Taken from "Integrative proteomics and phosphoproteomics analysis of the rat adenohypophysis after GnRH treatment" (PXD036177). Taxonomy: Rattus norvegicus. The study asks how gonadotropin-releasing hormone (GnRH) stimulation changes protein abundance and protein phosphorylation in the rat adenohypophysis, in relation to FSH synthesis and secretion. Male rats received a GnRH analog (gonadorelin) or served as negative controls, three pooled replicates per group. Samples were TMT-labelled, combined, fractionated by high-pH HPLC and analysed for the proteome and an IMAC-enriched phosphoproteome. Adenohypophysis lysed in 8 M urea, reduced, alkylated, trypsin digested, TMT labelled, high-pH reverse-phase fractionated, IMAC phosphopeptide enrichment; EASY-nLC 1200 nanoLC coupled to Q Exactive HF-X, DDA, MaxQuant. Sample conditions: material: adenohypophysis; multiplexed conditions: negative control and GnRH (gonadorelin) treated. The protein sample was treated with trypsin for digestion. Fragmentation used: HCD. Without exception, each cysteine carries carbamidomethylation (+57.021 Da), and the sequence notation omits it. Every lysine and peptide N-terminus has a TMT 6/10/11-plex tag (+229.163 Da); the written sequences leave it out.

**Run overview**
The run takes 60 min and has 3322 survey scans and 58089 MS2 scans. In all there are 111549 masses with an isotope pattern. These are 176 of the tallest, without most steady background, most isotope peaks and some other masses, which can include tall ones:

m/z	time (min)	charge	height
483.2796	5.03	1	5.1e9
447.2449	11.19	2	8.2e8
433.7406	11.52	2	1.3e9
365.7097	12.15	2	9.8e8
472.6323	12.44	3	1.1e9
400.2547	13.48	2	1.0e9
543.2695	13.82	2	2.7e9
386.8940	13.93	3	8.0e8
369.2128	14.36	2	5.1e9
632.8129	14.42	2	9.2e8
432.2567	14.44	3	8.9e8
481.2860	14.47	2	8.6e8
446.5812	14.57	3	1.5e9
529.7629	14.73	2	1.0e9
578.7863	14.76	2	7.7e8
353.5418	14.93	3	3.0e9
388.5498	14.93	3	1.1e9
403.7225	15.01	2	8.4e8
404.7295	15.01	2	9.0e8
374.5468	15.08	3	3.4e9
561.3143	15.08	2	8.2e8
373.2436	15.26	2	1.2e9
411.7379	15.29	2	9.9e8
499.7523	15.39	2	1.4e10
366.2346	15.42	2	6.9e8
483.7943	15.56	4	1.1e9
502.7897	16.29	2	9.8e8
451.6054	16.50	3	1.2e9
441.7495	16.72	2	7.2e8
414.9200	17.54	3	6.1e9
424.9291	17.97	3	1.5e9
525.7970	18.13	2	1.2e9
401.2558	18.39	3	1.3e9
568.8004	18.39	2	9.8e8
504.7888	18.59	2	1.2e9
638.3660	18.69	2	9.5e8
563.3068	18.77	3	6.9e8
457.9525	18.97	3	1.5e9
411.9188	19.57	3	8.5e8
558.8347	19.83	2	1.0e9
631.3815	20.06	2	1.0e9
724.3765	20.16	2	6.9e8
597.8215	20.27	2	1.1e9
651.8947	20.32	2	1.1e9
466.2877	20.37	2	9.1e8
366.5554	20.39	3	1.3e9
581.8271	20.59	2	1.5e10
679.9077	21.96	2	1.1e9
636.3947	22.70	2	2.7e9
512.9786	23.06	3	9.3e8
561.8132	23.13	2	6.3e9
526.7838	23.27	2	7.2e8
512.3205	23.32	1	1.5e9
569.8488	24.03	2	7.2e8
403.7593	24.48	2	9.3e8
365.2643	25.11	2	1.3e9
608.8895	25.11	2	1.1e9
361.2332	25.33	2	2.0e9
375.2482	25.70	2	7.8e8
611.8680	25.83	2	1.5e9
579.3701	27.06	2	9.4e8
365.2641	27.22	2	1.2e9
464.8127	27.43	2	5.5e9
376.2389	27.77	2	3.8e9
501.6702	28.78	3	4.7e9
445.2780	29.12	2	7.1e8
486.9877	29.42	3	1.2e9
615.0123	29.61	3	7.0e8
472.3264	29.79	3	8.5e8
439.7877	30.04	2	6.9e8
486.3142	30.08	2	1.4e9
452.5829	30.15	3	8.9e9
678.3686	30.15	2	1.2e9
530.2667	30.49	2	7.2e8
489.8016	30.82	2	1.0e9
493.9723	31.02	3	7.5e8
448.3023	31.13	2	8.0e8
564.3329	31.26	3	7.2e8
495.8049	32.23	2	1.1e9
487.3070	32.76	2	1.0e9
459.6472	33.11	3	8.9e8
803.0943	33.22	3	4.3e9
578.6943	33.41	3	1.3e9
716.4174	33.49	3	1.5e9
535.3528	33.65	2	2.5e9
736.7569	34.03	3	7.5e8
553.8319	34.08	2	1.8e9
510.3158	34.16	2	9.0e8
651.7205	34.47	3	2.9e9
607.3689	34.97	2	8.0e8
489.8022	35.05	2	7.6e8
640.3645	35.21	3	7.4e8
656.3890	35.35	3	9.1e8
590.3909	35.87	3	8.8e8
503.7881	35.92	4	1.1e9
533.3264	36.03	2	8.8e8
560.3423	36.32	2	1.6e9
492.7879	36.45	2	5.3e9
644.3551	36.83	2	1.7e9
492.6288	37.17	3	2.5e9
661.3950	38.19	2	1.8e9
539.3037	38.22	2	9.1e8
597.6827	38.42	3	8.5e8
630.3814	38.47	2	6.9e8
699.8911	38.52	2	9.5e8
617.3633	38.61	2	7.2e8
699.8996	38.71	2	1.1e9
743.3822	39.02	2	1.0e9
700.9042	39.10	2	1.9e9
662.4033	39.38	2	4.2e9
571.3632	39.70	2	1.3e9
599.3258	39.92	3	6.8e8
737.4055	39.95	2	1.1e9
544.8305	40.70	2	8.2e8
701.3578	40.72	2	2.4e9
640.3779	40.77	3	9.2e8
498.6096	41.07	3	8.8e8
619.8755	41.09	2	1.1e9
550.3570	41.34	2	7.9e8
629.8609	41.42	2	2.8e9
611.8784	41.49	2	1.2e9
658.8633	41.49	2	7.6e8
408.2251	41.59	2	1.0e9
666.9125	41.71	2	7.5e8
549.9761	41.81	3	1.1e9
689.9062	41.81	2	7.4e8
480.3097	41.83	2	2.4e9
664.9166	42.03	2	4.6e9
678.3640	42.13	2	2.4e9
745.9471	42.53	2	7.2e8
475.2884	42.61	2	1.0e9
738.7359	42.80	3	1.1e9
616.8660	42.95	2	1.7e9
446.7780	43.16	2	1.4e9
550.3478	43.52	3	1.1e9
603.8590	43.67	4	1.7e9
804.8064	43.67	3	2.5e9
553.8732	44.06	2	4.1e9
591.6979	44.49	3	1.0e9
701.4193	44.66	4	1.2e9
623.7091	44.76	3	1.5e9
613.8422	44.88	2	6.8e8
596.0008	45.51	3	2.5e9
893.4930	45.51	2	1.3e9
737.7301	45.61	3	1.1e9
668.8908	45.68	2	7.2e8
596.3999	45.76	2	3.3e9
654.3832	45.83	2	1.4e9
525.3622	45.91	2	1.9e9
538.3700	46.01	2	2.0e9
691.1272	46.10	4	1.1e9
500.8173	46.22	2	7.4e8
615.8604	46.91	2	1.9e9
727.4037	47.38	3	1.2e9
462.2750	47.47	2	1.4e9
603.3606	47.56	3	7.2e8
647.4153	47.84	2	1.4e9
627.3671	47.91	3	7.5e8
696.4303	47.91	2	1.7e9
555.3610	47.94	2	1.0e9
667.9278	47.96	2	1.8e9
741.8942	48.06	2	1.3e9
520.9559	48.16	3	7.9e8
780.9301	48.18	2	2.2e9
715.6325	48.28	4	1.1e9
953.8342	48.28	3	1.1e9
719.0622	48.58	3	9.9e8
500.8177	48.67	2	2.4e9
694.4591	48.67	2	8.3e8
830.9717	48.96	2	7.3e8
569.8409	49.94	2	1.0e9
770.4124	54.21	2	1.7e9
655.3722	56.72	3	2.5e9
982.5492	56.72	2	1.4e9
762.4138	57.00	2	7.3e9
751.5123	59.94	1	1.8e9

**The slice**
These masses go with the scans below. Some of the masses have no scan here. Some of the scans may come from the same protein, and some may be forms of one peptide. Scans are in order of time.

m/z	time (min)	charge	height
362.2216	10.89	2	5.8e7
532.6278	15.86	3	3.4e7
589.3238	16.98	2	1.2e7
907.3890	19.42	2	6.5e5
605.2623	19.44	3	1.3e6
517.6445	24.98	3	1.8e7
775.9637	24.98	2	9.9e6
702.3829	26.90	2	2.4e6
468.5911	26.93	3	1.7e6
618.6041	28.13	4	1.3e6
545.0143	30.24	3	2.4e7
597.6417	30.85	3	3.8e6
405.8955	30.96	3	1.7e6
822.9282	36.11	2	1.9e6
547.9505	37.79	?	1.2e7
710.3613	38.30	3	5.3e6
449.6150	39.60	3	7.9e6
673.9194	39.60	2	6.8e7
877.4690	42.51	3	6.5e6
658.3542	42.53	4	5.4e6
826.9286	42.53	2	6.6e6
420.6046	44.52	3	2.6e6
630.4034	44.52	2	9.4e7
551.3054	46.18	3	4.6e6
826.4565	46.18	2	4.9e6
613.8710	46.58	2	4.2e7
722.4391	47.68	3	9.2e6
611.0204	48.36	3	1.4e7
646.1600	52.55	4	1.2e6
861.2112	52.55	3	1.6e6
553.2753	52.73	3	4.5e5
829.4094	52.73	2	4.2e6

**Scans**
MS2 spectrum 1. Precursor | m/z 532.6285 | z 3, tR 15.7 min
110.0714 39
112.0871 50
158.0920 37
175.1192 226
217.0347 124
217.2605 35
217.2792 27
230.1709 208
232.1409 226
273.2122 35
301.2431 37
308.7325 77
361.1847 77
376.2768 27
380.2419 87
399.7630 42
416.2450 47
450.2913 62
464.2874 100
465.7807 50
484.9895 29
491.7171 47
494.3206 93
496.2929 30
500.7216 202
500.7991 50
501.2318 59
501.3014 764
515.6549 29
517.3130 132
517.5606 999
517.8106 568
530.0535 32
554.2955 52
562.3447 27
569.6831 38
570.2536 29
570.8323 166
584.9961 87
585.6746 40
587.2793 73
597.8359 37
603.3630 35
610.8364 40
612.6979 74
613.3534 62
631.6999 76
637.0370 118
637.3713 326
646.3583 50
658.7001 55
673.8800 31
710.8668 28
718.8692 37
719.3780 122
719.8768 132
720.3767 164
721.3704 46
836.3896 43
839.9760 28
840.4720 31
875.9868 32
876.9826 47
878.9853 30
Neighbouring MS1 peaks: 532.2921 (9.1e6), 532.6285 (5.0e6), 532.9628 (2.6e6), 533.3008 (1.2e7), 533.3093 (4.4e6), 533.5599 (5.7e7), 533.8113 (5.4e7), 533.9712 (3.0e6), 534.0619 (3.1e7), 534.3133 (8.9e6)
Ranked matches:
* GKDTSCLAER at M+1 - about even, 55%
Protein: Protein canopy homolog 3 (Cnpy3, G3V828), if the peptide is right
Peaks accounted for: Imm-R-NH3 (112.0871); y1-NH3 (158.0920); y1 (175.1192); intact tag (230.1709); b3++ (380.2419); b6++ (554.2955); b7++ (610.8364); b8++ (646.3583); b9++ (710.8668); y7 (836.3896)

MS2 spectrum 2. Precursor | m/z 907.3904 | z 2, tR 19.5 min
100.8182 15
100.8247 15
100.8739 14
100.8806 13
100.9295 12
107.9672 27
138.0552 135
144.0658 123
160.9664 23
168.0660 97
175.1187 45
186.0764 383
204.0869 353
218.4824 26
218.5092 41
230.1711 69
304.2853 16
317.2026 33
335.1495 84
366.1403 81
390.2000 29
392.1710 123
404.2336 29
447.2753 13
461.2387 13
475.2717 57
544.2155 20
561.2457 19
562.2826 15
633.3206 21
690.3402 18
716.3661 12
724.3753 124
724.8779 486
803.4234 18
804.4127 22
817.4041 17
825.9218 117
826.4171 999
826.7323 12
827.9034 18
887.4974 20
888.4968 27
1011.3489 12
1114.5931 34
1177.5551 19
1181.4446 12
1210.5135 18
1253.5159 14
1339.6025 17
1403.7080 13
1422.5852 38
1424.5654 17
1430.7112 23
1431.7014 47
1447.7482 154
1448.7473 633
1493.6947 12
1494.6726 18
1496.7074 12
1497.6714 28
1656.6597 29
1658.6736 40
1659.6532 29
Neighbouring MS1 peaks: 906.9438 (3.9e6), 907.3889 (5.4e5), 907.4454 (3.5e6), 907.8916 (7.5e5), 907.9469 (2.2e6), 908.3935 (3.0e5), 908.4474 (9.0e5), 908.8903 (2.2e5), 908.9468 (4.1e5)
Ranked matches:
* CATAGICCSPDGCR - highly likely, 90%
Protein: Oxytocin-neurophysin 1 (Oxt, P01179)
Peaks accounted for: y1 (175.1187); intact tag (230.1711); y2 (335.1495); b1 (390.2000); y3 (392.1710); b2 (461.2387); b3 (562.2826); b4 (633.3206); b5 (690.3402); b6 (803.4234); y8 (1011.3489); y10 (1181.4446); b9 (1210.5135); b11 (1422.5852); y13 (1424.5654)

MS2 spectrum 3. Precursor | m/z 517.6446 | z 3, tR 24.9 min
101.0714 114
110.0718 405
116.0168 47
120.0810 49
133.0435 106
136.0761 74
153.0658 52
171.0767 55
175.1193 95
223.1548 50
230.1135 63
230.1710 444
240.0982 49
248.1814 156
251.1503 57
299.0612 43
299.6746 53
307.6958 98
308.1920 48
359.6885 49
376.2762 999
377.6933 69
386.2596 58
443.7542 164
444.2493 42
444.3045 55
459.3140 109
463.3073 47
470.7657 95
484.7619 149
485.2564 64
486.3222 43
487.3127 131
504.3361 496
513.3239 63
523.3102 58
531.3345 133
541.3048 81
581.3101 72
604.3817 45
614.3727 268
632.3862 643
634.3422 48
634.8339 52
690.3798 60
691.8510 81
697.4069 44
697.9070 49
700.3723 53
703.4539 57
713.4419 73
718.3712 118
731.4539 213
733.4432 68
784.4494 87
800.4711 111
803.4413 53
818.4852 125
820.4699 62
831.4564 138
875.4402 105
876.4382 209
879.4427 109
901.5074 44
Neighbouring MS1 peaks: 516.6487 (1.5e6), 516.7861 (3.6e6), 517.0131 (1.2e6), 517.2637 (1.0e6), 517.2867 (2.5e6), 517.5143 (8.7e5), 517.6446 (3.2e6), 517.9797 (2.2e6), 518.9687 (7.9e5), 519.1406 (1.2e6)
Ranked matches:
* TLSTVSTQQK - almost certain, 99%
Protein: Golgin subfamily A member 2 (Golga2, Q62839)
Peaks accounted for: Imm-Q (101.0714); internal-TQ (230.1135); intact tag (230.1710); y3-NH3++ (308.1920); y1 (376.2762); b2 (444.3045); y2-H2O (486.3222); y2-NH3 (487.3127); y2 (504.3361); b3-H2O (513.3239); b3 (531.3345); b4-H2O (614.3727); b4 (632.3862); a5 (703.4539); b5-H2O (713.4419); b5 (731.4539); y4 (733.4432); b6-H2O (800.4711); y5-NH3 (803.4413); b6 (818.4852); y5 (820.4699)

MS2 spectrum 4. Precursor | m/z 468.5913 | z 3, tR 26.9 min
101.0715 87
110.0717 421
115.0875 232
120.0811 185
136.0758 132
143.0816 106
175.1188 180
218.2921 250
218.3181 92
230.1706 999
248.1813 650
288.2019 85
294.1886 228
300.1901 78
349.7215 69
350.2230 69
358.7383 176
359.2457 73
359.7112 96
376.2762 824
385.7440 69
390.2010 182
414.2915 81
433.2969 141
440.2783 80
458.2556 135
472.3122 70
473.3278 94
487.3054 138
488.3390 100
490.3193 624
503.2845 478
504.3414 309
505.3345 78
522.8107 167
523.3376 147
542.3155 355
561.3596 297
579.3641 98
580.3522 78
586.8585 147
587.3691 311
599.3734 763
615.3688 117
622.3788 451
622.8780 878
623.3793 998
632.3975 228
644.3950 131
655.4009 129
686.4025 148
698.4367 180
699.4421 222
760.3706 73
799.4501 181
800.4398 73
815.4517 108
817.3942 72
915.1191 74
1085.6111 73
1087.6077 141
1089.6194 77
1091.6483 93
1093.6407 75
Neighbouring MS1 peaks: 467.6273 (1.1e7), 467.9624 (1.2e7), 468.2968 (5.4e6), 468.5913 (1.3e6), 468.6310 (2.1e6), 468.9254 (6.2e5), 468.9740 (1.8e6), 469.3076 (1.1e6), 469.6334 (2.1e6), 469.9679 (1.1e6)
Ranked matches:
* CLPCGPGGK - almost certain, 99%
Protein: Oxytocin-neurophysin 1 (Oxt, P01179) (or a close relative)
Peaks accounted for: intact tag (230.1706); y4++ (294.1886); y1-NH3 (359.2457); y1 (376.2762); b1 (390.2010); y2 (433.2969); y3-H2O (472.3122); y3 (490.3193); b2 (503.2845); y4 (587.3691); y5 (644.3950); b4 (760.3706); b5 (817.3942)
Looks chimeric with: IAGQVAAANK (3+, m/z 467.63): b2 (414.2915); y3 (561.3596); b4 (599.3734); y4 (632.3975); b5 (698.4367)

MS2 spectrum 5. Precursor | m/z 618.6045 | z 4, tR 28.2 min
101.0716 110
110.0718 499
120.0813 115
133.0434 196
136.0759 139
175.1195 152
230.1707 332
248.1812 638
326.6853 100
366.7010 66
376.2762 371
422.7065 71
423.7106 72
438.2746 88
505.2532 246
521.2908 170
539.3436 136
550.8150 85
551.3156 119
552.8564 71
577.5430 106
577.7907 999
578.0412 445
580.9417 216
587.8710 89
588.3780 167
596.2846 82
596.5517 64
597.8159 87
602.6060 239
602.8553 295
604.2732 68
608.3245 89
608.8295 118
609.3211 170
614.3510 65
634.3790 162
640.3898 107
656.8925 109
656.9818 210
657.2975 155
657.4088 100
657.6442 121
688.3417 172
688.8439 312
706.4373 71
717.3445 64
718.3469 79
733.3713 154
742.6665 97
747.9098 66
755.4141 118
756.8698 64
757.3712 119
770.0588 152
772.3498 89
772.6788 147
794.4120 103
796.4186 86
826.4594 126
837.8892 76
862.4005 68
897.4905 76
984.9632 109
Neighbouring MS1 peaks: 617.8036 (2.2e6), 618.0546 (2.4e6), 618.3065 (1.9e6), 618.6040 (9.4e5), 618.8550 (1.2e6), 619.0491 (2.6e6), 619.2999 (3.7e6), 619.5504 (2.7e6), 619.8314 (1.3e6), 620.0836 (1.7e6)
Ranked matches:
* VQQM(+15.99)AEQVHALKEEK - highly likely, 90%
Protein: Golgin subfamily A member 2 (Golga2, Q62839)
Peaks accounted for: Imm-Q (101.0716); Imm-H (110.0718); intact tag (230.1707); y1 (376.2762); y7+++ (438.2746); y5++ (552.8564); y6++ (588.3780); precursor-CH4SO++++ (602.6060); precursor-CH4SO++++ isotope (602.8553); precursor-NH3++++ (614.3510); y7++ (656.8925); y8++ (706.4373); y10-NH3++ (826.4594)

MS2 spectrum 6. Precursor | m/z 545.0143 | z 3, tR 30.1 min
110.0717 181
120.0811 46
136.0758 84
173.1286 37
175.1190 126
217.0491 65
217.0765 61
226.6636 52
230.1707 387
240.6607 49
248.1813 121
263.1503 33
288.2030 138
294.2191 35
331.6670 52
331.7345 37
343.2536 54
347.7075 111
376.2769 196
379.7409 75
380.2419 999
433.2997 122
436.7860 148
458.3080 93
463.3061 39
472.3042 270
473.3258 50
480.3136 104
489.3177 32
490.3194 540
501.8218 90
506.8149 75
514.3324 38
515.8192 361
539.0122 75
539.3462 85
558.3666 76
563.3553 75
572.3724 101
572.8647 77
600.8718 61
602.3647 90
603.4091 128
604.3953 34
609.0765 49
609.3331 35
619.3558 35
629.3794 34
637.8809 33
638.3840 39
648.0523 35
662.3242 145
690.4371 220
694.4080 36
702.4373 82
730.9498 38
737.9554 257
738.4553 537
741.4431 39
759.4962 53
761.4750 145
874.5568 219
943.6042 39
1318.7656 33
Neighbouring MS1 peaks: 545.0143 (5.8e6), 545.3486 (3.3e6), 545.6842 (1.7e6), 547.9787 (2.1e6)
Ranked matches:
* KGDIASLGGK - almost certain, 99%
Protein: Protein canopy homolog 3 (Cnpy3, G3V828)
Peaks accounted for: intact tag (230.1707); b1++ (294.2191); y1 (376.2769); b3++ (380.2419); y2 (433.2997); b4++ (436.7860); b5++ (472.3042); y3 (490.3194); b6-H2O++ (506.8149); b6++ (515.8192); precursor-H2O+++ (539.0122); precursor-NH3+++ (539.3462); b7-H2O++ (563.3553); b8++ (600.8718); y4 (603.4091); b9++ (629.3794); y5 (690.4371); y6 (761.4750); y7 (874.5568); b5 (943.6042)

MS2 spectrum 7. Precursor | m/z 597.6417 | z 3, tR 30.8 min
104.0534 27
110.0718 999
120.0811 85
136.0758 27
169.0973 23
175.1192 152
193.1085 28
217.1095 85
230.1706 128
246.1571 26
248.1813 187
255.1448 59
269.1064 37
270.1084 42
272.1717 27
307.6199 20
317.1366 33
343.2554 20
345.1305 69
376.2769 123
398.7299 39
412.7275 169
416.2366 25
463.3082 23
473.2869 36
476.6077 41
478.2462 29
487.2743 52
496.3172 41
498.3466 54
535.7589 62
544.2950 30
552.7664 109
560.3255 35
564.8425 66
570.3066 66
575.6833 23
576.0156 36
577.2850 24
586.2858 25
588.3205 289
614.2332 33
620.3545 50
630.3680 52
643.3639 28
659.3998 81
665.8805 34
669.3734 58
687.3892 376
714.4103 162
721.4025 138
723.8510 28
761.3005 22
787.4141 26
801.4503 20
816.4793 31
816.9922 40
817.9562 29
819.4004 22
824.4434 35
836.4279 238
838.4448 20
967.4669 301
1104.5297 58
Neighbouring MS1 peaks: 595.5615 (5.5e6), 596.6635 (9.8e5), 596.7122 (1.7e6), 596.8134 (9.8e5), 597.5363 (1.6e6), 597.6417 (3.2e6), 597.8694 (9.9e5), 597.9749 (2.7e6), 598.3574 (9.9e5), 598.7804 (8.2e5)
Ranked matches:
* GEATVHMDTFQVAR - almost certain, 99%
Protein: PTB-containing, cubilin and LRP1-interacting protein (Pid1, Q7TPA0)
Peaks accounted for: Imm-M (104.0534); Imm-H (110.0718); Imm-F (120.0811); y1 (175.1192); intact tag (230.1706); y2 (246.1571); internal-HM (269.1064); b6++ (412.7275); b2 (416.2366); y4 (473.2869); b7++ (478.2462); b3 (487.2743); b8++ (535.7589); y9++ (552.7664); a4 (560.3255); b4-H2O (570.3066); b9-H2O++ (577.2850); b9++ (586.2858); b4 (588.3205); y5 (620.3545); b5-H2O (669.3734); b5 (687.3892); y6 (721.4025); b11++ (723.8510); y7-NH3 (819.4004); b6 (824.4434); y7 (836.4279); y8 (967.4669); y9 (1104.5297)

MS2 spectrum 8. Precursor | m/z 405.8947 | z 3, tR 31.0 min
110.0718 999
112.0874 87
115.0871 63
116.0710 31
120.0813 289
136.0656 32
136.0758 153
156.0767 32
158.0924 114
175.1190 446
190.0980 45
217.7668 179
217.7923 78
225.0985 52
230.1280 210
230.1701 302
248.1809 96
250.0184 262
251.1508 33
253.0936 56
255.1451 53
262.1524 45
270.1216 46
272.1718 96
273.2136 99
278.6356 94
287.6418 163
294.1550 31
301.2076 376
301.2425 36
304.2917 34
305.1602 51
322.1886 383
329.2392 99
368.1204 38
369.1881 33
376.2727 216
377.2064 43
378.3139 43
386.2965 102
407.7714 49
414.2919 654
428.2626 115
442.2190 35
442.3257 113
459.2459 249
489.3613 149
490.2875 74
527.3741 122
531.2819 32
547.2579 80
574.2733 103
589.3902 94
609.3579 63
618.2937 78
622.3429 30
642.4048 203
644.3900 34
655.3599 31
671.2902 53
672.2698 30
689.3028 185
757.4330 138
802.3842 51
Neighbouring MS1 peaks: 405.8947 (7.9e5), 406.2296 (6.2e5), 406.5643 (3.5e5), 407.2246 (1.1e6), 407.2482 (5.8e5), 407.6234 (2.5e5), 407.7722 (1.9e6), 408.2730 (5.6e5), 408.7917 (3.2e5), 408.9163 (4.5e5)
Ranked matches:
* ALLDDHFR - almost certain, 99%
Protein: Ankyrin repeat and BTB/POZ domain-containing protein 1 (Abtb1, Q5XIU1)
Peaks accounted for: Imm-H (110.0718); Imm-R-NH3 (112.0874); Imm-F (120.0813); y1-NH3 (158.0924); y1 (175.1190); internal-DH-CO (225.0985); y3++ (230.1280); intact tag (230.1701); internal-DH (253.0936); a1 (273.2136); y4-H2O++ (278.6356); y4++ (287.6418); b1 (301.2076); y2-NH3 (305.1602); y2 (322.1886); internal-DDH (368.1204); a2 (386.2965); b2 (414.2919); y3-NH3 (442.2190); y3 (459.2459); b3 (527.3741); y4 (574.2733); b4 (642.4048); y5-H2O (671.2902); y5-NH3 (672.2698); y5 (689.3028); b5 (757.4330); y6 (802.3842)

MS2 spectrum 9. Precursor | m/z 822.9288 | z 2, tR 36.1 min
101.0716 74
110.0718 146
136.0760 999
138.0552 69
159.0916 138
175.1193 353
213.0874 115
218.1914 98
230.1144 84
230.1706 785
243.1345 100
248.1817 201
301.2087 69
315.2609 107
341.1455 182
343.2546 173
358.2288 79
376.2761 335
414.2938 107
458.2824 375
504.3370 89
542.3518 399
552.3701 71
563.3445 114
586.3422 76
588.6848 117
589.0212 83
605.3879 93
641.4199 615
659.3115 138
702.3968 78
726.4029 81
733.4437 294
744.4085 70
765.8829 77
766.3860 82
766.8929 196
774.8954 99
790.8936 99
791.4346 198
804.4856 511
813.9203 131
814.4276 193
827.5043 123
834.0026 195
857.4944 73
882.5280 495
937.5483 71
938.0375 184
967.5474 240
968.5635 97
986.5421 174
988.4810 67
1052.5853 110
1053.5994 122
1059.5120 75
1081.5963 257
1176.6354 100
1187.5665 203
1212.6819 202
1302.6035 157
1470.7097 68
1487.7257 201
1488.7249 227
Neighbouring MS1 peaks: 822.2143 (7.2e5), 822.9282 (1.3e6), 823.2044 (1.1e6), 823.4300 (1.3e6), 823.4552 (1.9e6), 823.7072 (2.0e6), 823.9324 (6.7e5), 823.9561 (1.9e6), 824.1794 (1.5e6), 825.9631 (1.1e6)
Ranked matches:
* IDQASLEYSYAR - almost certain, 99%
Protein: RAB6-interacting golgin (Gorab, B1H222)
Peaks accounted for: Imm-Q (101.0716); Imm-Y (136.0760); y1 (175.1193); intact tag (230.1706); a1 (315.2609); b1 (343.2546); b2 (458.2824); b3 (586.3422); y5 (659.3115); b5-H2O (726.4029); b5 (744.4085); precursor-H2O++ (813.9203); precursor-H2O++ isotope (814.4276); b6 (857.4944); b7 (986.5421); y8 (988.4810); y9 (1059.5120); y10 (1187.5665); y11 (1302.6035)

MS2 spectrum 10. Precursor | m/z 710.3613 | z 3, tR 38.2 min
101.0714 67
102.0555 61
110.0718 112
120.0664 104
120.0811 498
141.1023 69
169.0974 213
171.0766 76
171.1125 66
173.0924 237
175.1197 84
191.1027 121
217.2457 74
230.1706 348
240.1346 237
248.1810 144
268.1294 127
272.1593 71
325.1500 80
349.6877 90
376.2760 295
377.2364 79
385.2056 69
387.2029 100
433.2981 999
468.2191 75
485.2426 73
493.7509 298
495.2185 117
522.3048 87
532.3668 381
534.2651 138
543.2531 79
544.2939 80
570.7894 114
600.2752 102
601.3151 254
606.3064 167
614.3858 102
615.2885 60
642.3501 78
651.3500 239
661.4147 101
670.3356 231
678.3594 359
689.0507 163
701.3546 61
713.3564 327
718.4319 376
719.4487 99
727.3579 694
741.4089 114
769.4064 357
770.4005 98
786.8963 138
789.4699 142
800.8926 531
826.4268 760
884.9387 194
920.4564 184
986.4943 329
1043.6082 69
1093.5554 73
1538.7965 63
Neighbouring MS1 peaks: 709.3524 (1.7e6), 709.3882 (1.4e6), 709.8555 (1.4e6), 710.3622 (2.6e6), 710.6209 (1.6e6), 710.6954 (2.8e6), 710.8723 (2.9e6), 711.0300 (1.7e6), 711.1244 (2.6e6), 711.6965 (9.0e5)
Ranked matches:
* RLDCPDPGAQNFPAAVAT - almost certain, 99%
Protein: RAB6-interacting golgin (Gorab, B1H222)
Peaks accounted for: Imm-Q (101.0714); y1-H2O (102.0555); y1 (120.0664); Imm-F (120.0811); y2-H2O (173.0924); y2 (191.1027); intact tag (230.1706); internal-PAA (240.1346); y3-H2O (272.1593); internal-FPAA (387.2029); internal-PGAQN (468.2191); b6-NH3++ (485.2426); b6++ (493.7509); b8++ (570.7894); b9++ (606.3064); b3 (614.3858); internal-PGAQNF (615.2885); b10++ (670.3356); b11++ (727.3579); b12++ (800.8926); b14++ (884.9387); b15++ (920.4564); b6 (986.4943)

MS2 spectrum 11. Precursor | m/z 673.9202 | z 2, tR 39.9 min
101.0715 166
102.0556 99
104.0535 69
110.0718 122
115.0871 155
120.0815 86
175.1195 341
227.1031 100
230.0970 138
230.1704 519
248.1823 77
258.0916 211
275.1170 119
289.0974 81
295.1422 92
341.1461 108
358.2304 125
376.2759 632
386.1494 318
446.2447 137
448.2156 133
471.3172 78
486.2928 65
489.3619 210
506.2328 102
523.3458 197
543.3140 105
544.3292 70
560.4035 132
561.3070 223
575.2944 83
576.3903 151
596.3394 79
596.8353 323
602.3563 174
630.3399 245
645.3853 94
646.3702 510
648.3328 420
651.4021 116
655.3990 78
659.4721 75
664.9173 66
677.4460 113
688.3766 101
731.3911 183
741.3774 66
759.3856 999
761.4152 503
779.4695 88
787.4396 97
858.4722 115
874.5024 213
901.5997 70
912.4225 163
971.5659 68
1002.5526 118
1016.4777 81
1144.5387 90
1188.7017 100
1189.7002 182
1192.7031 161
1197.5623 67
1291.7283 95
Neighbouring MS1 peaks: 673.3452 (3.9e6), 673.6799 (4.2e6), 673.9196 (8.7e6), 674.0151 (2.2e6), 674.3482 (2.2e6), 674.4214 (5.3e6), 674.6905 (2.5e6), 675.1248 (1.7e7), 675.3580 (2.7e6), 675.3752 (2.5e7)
Ranked matches:
* TDEIVALK - almost certain, 99%
Protein: Cyclin-dependent kinase 11B (Cdk11b, D4A3G2) (or a close relative)
Peaks accounted for: Imm-E (102.0556); intact tag (230.1704); y1 (376.2759); b2 (446.2447); y2 (489.3619); y3 (560.4035); b3 (575.2944); y4 (659.4721); precursor-H2O++ (664.9173); b4 (688.3766); b5 (787.4396); b6 (858.4722); y6 (901.5997); b7 (971.5659)
Looks chimeric with: QQGSEPCQILSLTGDR (3+, m/z 673.35): y1 (175.1195); y4 (448.2156); b2 (486.2928); b3 (543.3140); b4 (630.3399); y6 (648.3328); b5 (759.3856); y7 (761.4152); y8 (874.5024); b7 (1016.4777); b8 (1144.5387)

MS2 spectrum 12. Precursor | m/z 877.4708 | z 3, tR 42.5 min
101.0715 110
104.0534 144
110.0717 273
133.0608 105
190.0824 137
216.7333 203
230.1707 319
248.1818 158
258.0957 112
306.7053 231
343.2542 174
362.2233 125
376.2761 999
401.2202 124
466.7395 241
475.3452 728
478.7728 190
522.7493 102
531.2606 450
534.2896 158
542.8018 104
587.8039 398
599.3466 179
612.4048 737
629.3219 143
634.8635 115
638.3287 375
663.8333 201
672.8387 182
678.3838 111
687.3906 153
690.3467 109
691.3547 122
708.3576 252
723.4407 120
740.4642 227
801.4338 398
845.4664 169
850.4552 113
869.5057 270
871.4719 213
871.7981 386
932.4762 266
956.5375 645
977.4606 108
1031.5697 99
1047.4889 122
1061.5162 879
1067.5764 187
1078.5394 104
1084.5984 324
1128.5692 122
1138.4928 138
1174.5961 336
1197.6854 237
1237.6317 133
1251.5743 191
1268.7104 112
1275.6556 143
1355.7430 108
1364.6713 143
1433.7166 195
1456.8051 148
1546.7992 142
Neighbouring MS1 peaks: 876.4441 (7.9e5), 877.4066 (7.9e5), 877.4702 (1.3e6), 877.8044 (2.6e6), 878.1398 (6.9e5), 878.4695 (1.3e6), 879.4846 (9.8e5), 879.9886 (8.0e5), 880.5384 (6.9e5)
Ranked matches:
* LTNENMEITSALQSEQHVK - almost certain, 99%
Protein: Golgin subfamily A member 2 (Golga2, Q62839)
Peaks accounted for: Imm-Q (101.0715); Imm-M (104.0534); Imm-H (110.0717); intact tag (230.1707); y3++ (306.7053); b1 (343.2542); y4-NH3++ (362.2233); y1 (376.2761); y2 (475.3452); y6++ (478.7728); y7-NH3++ (534.2896); y7++ (542.8018); y8++ (599.3466); y3 (612.4048); y9++ (634.8635); y10++ (678.3838); b4 (687.3906); y4-NH3 (723.4407); y4 (740.4642); b5 (801.4338); y5 (869.5057); precursor-H2O+++ (871.4719); precursor-NH3+++ (871.7981); b6 (932.4762); y6 (956.5375); b7 (1061.5162); y7-NH3 (1067.5764); b17++ (1078.5394); y7 (1084.5984); b8 (1174.5961); y8 (1197.6854); y9 (1268.7104); b9 (1275.6556); y10 (1355.7430); b11 (1433.7166); y11 (1456.8051); b12 (1546.7992)

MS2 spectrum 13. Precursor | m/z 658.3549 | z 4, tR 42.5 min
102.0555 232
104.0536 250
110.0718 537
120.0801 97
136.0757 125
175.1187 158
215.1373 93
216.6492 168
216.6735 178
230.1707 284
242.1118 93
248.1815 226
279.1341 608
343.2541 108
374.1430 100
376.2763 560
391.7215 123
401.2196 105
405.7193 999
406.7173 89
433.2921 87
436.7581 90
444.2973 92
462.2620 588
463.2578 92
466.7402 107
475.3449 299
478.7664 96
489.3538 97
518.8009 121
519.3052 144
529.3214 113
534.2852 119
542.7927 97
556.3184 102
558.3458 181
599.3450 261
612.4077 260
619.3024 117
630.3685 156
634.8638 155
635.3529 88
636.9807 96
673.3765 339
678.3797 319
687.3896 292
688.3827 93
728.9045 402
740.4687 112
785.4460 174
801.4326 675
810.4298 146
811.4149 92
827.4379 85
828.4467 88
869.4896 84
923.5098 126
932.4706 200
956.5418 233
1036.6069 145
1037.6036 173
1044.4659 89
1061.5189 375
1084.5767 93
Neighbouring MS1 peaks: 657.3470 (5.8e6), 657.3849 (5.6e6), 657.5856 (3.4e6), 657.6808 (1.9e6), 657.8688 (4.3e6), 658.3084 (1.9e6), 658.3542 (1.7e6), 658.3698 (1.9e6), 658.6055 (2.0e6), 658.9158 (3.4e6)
Same neutral mass as scan 12, in a different charge state and at about the same time. The peaks in common include scan 12's y2, y3, y4, y6, y6++, y8++, y9++ and y10++.
Ranked matches:
* LTNENMEITSALQSEQHVK - almost certain, 99%
Protein: Golgin subfamily A member 2 (Golga2, Q62839)
Peaks accounted for: Imm-E (102.0555); Imm-M (104.0536); Imm-H (110.0718); intact tag (230.1707); b1 (343.2541); y1 (376.2763); b2 (444.2973); y2 (475.3449); y6++ (478.7664); y7-NH3++ (534.2852); b3 (558.3458); y8++ (599.3450); y3 (612.4077); y9++ (634.8638); y10++ (678.3797); b4 (687.3896); y11++ (728.9045); y4 (740.4687); y12++ (785.4460); b5 (801.4326); b6 (932.4706); y6 (956.5418); b7 (1061.5189)

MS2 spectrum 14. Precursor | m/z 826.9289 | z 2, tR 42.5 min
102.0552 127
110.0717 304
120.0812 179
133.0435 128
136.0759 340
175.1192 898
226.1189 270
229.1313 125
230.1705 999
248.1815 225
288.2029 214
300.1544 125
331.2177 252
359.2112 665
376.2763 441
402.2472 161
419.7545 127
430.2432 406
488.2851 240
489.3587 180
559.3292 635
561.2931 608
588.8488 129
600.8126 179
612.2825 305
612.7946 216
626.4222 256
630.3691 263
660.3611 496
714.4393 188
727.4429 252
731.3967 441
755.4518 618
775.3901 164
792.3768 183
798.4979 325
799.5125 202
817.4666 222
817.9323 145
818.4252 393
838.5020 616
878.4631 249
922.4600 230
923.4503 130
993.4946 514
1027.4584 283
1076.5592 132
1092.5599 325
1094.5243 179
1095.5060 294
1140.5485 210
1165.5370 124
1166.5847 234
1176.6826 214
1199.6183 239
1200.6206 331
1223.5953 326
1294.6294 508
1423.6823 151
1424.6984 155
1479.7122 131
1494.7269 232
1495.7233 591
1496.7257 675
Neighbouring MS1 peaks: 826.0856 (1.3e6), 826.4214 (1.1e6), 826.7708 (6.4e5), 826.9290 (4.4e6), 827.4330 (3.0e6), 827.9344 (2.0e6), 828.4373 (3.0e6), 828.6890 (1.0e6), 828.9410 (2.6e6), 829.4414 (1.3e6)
Ranked matches:
* EAMVAFCNAAIAR - almost certain, 99%
Protein: Golgin subfamily A member 2 (Golga2, Q62839)
Peaks accounted for: Imm-E (102.0552); Imm-F (120.0812); Imm-C(cam) (133.0435); y1 (175.1192); y2-NH3 (229.1313); intact tag (230.1705); a1 (331.2177); b1 (359.2112); b2 (430.2432); b3 (561.2931); b4 (660.3611); b5 (731.3967); y7 (775.3901); precursor-H2O++ (817.9323); precursor-NH3++ (818.4252); b6 (878.4631); y8 (922.4600); y9 (993.4946); y10 (1092.5599); b9 (1223.5953); b10 (1294.6294)

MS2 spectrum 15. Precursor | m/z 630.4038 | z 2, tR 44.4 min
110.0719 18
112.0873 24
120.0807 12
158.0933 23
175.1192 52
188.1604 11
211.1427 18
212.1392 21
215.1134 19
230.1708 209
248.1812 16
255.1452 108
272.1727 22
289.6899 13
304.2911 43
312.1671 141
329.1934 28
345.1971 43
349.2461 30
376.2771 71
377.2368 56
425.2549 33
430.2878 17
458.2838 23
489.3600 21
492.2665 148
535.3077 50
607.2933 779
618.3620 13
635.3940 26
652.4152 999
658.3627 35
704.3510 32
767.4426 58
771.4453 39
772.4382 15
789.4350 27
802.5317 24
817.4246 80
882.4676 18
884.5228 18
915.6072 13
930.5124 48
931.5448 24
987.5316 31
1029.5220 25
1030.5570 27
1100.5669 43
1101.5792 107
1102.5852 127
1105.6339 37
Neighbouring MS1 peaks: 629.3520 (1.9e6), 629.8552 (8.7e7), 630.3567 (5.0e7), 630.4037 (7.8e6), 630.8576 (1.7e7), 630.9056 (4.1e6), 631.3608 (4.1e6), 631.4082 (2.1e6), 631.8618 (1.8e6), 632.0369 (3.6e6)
Ranked matches:
* DIAEIIK - highly likely, 90%
Protein: Laminin subunit gamma-1 (Lamc1, F1MAA7)
Peaks accounted for: intact tag (230.1708); b1 (345.1971); y1 (376.2771); a2 (430.2878); b2 (458.2838); y2 (489.3600); b4 (658.3627); b5 (771.4453); y5 (802.5317); b6 (884.5228); y6 (915.6072)

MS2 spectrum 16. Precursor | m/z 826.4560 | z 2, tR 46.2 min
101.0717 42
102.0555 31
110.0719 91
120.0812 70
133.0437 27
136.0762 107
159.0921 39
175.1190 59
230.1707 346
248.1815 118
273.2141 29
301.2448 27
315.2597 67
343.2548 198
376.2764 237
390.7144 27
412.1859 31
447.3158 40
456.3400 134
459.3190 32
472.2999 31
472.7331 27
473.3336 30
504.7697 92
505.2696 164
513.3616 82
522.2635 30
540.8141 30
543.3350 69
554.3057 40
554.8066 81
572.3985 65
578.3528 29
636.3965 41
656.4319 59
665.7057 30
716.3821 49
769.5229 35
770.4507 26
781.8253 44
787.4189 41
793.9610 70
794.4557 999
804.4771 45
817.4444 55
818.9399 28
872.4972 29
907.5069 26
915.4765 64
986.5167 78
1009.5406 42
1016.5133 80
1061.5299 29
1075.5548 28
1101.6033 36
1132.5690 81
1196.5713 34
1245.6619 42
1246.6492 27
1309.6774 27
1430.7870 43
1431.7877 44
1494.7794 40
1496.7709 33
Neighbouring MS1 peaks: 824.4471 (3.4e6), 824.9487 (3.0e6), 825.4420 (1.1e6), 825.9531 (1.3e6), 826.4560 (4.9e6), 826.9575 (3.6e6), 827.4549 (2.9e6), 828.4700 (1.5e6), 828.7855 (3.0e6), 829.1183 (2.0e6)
Ranked matches:
* LLGPCMDIM(+15.99)K - almost certain, 99%
Protein: cAMP-dependent protein kinase type II-alpha regulatory subunit (Prkar2a, P12368)
Peaks accounted for: Imm-C(cam) (133.0437); intact tag (230.1707); a1 (315.2597); b1 (343.2548); y1 (376.2764); b2 (456.3400); b3 (513.3616); y3-CH4SO (572.3985); y3 (636.3965); b5 (770.4507); precursor-CH4SO++ (794.4557); precursor-H2O++ (817.4444); b7 (1016.5133); y7-CH4SO (1075.5548); y8-CH4SO (1132.5690); y8 (1196.5713); y9-CH4SO (1245.6619)

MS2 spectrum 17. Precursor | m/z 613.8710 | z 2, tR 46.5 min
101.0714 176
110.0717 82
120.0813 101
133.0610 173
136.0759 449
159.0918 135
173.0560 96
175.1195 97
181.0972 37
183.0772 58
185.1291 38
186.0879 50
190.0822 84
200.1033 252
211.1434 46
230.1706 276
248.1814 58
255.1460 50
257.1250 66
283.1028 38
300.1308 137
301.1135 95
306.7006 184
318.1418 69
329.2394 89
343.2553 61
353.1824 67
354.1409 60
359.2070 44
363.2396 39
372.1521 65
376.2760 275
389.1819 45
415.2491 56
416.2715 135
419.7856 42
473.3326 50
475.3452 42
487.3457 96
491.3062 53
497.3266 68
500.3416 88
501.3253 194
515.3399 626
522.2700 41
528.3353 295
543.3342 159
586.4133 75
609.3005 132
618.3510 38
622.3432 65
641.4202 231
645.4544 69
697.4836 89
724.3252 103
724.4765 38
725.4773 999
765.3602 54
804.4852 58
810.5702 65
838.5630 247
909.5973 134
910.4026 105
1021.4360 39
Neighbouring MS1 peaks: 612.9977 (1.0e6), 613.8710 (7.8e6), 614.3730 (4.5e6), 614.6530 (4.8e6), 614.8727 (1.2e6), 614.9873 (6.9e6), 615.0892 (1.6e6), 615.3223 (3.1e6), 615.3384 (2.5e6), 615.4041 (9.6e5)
Ranked matches:
* VSVPLIAQGN - almost certain, 99%
Protein: Laminin subunit gamma-1 (Lamc1, F1MAA7)
Peaks accounted for: Imm-Q (101.0714); y1 (133.0610); y2-NH3 (173.0560); y2 (190.0822); intact tag (230.1706); internal-AQG (257.1250); y3-H2O (300.1308); y3-NH3 (301.1135); y3 (318.1418); b1 (329.2394); y4-NH3 (372.1521); y4 (389.1819); b2 (416.2715); a3 (487.3457); b3-H2O (497.3266); b3 (515.3399); a5 (697.4836); b5 (725.4773); a6 (810.5702); b6 (838.5630); b7 (909.5973)

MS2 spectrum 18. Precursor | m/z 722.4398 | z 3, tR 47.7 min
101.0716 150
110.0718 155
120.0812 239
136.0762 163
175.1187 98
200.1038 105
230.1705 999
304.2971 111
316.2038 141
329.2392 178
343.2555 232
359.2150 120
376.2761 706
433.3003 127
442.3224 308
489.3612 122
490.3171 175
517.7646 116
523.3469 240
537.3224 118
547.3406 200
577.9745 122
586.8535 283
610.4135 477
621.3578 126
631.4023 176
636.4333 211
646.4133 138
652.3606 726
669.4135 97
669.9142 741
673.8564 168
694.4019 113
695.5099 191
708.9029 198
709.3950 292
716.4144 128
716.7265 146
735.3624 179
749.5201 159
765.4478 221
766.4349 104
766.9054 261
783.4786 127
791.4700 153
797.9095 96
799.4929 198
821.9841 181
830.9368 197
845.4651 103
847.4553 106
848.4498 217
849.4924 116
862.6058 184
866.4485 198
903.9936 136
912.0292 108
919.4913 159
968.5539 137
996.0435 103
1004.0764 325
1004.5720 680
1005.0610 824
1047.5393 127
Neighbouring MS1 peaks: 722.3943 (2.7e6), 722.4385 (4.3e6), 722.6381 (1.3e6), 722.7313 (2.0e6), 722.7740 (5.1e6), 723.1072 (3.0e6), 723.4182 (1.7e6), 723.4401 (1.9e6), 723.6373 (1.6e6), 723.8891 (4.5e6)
Ranked matches:
* LQEACKDILLFK - almost certain, 99%
Protein: cAMP-dependent protein kinase type II-alpha regulatory subunit (Prkar2a, P12368) (or a close relative)
Peaks accounted for: Imm-Q (101.0716); Imm-F (120.0812); intact tag (230.1705); b1 (343.2555); y1 (376.2761); y2 (523.3469); y3 (636.4333); b7++ (652.3606); b8++ (708.9029); y4 (749.5201); b9++ (765.4478); y9++ (783.4786); b10++ (821.9841); y5 (862.6058); y11++ (912.0292)

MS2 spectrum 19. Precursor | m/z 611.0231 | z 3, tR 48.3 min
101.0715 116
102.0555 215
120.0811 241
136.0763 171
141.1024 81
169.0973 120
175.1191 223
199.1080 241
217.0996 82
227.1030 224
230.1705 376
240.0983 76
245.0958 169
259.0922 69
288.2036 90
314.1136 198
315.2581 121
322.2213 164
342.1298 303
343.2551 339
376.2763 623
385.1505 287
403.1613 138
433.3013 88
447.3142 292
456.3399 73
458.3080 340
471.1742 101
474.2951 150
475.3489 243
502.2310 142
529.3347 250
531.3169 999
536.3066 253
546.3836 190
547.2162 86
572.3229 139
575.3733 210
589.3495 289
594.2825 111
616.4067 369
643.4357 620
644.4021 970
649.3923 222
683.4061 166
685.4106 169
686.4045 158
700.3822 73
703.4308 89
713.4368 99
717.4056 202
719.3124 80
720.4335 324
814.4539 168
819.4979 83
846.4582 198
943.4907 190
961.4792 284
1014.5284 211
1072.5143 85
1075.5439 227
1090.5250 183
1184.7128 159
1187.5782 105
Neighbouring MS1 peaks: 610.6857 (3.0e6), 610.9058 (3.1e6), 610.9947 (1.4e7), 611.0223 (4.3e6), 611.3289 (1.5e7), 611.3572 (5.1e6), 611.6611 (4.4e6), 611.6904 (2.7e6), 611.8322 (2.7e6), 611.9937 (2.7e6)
Ranked matches:
* IWPGYNDLPAVK - almost certain, 99%
Protein: Cyclin-dependent kinase 11B (Cdk11b, D4A3G2)
Peaks accounted for: Imm-Y (136.0763); intact tag (230.1705); a1 (315.2581); y4++ (322.2213); b1 (343.2551); y1 (376.2763); y2 (475.3489); b2 (529.3347); y3 (546.3836); internal-PGYND (547.2162); y4 (643.4357); b4 (683.4061); b6-NH3 (943.4907); b7 (1075.5439)
Looks chimeric with: IMGIPEDEQMGLLR (3+, m/z 610.99): y1 (175.1191); y2 (288.2036); y4 (458.3080); b2 (474.2951); b3 (531.3169); y5 (589.3495); b4 (644.4021); y6 (717.4056); y8 (961.4792); y9 (1090.5250); y10 (1187.5782)

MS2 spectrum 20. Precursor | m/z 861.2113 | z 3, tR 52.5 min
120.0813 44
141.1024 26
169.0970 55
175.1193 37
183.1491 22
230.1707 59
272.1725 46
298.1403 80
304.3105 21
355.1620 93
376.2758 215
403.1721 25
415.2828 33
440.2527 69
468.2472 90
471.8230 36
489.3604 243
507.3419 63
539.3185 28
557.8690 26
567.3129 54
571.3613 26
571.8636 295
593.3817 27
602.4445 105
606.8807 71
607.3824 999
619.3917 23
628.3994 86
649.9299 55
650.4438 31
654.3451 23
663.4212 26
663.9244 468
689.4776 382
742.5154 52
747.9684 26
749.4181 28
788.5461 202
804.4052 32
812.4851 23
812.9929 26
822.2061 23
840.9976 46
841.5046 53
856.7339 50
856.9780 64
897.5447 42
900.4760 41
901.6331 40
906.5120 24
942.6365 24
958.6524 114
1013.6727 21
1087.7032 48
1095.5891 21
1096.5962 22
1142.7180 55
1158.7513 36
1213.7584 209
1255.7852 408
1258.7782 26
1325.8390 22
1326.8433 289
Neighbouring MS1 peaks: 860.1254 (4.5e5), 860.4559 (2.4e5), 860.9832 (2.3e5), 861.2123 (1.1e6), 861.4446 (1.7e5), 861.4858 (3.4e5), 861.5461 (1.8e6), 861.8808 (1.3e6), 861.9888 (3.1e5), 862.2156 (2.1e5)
Ranked matches:
* KIEIAEAIPAEGLVSILK - almost certain, 99%
Protein: Consortin, connexin sorting protein (Cnst, A0A8I5ZKG8)
Peaks accounted for: internal-PA-CO (141.1024); internal-PA (169.0970); intact tag (230.1707); internal-PAE (298.1403); internal-PAEG (355.1620); y1 (376.2758); b3++ (415.2828); internal-PAEGL (468.2472); b4++ (471.8230); y2 (489.3604); b5++ (507.3419); internal-PAEGLV (567.3129); y9-NH3++ (571.3613); b6++ (571.8636); y3 (602.4445); b7++ (607.3824); y10-H2O++ (619.3917); y10++ (628.3994); b8++ (663.9244); y4 (689.4776); b10++ (747.9684); y5 (788.5461); b11++ (812.4851); b11++ isotope (812.9929); b12++ (840.9976); b12++ isotope (841.5046); b13++ (897.5447); y6 (901.6331); b4 (942.6365); y7 (958.6524); b5 (1013.6727); y8 (1087.7032); b6 (1142.7180); b7 (1213.7584); y10 (1255.7852); b8 (1326.8433)

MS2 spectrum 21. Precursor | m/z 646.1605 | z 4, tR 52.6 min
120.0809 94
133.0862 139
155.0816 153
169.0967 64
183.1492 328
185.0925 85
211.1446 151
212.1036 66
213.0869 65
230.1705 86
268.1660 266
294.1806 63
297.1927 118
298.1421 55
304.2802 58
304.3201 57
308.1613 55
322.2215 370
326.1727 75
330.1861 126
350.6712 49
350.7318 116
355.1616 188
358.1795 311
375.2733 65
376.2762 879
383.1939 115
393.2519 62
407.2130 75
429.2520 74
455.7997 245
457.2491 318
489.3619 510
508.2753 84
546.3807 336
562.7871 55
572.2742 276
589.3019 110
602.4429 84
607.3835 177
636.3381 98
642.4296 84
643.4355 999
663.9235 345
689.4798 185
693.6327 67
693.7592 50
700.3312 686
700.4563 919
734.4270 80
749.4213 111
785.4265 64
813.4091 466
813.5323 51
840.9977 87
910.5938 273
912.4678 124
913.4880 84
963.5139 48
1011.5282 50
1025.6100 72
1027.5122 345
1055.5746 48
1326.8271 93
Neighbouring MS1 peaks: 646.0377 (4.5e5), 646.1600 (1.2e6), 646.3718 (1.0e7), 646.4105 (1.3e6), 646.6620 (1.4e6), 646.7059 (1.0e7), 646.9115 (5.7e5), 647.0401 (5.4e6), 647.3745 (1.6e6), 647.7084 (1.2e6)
The same neutral mass as scan 20, in a different charge state and at about the same time. Shared peaks include scan 20's b7++, b8, b8++, b12++, y1, y2, y3 and y4.
Ranked matches:
* KIEIAEAIPAEGLVSILK - highly likely, 90%
Protein: Consortin, connexin sorting protein (Cnst, A0A8I5ZKG8)
Peaks accounted for: intact tag (230.1705); y1 (376.2762); y2 (489.3619); y3 (602.4429); b7++ (607.3835); b8++ (663.9235); y4 (689.4798); b12++ (840.9977); b8 (1326.8271)

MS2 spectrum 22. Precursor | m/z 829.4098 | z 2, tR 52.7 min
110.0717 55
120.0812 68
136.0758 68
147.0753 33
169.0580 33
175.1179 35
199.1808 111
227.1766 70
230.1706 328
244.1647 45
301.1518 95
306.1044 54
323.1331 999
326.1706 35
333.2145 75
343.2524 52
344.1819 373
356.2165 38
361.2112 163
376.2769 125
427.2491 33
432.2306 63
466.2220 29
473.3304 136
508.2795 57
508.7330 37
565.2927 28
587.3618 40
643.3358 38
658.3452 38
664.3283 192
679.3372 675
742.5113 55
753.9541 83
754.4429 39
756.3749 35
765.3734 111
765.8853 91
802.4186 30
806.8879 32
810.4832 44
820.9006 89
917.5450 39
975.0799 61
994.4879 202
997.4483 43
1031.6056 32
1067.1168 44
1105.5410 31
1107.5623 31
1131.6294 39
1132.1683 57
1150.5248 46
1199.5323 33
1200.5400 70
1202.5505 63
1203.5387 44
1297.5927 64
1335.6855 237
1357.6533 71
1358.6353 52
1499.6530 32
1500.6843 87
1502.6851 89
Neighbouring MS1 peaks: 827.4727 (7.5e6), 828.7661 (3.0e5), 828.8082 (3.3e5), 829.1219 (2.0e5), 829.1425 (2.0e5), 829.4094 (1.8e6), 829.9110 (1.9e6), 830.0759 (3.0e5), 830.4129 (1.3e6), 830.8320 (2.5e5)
Ranked matches:
* MFGSNLDLLDPGQ and a sodium ion in place of a proton (+21.982 Da), position not fixed by the fragments - highly likely, 90%
Protein: cAMP-dependent protein kinase type II-alpha regulatory subunit (Prkar2a, P12368)
Peaks accounted for: Imm-F (120.0812); y1 (147.0753); intact tag (230.1706); y3 (301.1518); a1 (333.2145); b1 (361.2112); b2 (508.2795); b3 (565.2927); y6 (664.3283); precursor-NH3++ (820.9006); b7 (994.4879); b8 (1107.5623); y11 (1150.5248); y12 (1297.5927); b10 (1357.6533)

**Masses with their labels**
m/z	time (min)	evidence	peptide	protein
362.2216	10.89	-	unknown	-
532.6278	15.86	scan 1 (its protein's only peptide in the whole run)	GKDTSCLAER at M+1 (uncertain)	Cnpy3, if the peptide is right (rests on one peptide)
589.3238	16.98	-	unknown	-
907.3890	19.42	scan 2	CATAGICCSPDGCR	Oxt
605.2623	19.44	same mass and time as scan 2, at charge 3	CATAGICCSPDGCR	Oxt
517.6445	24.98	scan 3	TLSTVSTQQK	Golga2
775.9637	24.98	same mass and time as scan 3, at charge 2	TLSTVSTQQK	Golga2
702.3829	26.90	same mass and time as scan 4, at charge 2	CLPCGPGGK	Oxt (or a close relative)
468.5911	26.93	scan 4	CLPCGPGGK	Oxt (or a close relative)
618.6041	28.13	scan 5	VQQM(+15.99)AEQVHALKEEK	Golga2
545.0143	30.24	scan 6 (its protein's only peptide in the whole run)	KGDIASLGGK	Cnpy3 (rests on one peptide)
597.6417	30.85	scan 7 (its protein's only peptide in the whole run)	GEATVHMDTFQVAR	Pid1 (rests on one peptide)
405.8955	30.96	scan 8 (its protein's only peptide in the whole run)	ALLDDHFR	Abtb1 (rests on one peptide)
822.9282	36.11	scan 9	IDQASLEYSYAR	Gorab
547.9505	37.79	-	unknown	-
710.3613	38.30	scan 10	RLDCPDPGAQNFPAAVAT	Gorab
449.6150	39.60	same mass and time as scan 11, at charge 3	TDEIVALK	Cdk11b (or a close relative)
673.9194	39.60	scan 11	TDEIVALK	Cdk11b (or a close relative)
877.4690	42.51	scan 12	LTNENMEITSALQSEQHVK	Golga2
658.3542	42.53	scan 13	LTNENMEITSALQSEQHVK	Golga2
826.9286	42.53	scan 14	EAMVAFCNAAIAR	Golga2
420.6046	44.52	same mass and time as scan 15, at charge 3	DIAEIIK	Lamc1
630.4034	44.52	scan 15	DIAEIIK	Lamc1
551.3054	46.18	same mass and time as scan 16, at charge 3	LLGPCMDIM(+15.99)K	Prkar2a
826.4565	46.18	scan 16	LLGPCMDIM(+15.99)K	Prkar2a
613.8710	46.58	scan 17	VSVPLIAQGN	Lamc1
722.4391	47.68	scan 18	LQEACKDILLFK	Prkar2a (or a close relative)
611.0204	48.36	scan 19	IWPGYNDLPAVK	Cdk11b
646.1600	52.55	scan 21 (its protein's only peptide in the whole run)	KIEIAEAIPAEGLVSILK	Cnst (rests on one peptide)
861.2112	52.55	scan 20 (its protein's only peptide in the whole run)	KIEIAEAIPAEGLVSILK	Cnst (rests on one peptide)
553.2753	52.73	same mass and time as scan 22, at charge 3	MFGSNLDLLDPGQ + a sodium ion in place of a proton (+21.982 Da) (site open)	Prkar2a
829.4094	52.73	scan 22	MFGSNLDLLDPGQ with a sodium ion in place of a proton (+21.982 Da) (unlocalised)	Prkar2a

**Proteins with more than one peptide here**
- Scans 2 and 4: 2 peptides of Oxytocin-neurophysin 1 (Oxt, P01179). These scans cover residues 41-49 and 98-111 of its 125 residues. 1 of the peptides could also come from a close relative.
- Scans 3, 5, 12, 13 and 14: 4 peptides of Golgin subfamily A member 2 (Golga2, Q62839). These scans cover residues 271-280, 411-425, 559-577 and 730-742 of its 998 residues.
- Scans 9 and 10: 2 peptides of RAB6-interacting golgin (Gorab, B1H222). These scans cover residues 210-221 and 351-368 of its 368 residues.
- Scans 11 and 19: 2 peptides of Cyclin-dependent kinase 11B (Cdk11b, D4A3G2). These scans cover residues 449-456 and 650-661 of its 784 residues. 1 of the peptides could also come from a close relative.
- Scans 15 and 17: 2 peptides of Laminin subunit gamma-1 (Lamc1, F1MAA7). These scans cover residues 602-611 and 1576-1582 of its 1607 residues.
- Scans 16, 18 and 22: 3 peptides of cAMP-dependent protein kinase type II-alpha regulatory subunit (Prkar2a, P12368). These scans cover residues 127-138, 367-376 and 389-401 of its 401 residues. 1 of the peptides could also come from a close relative.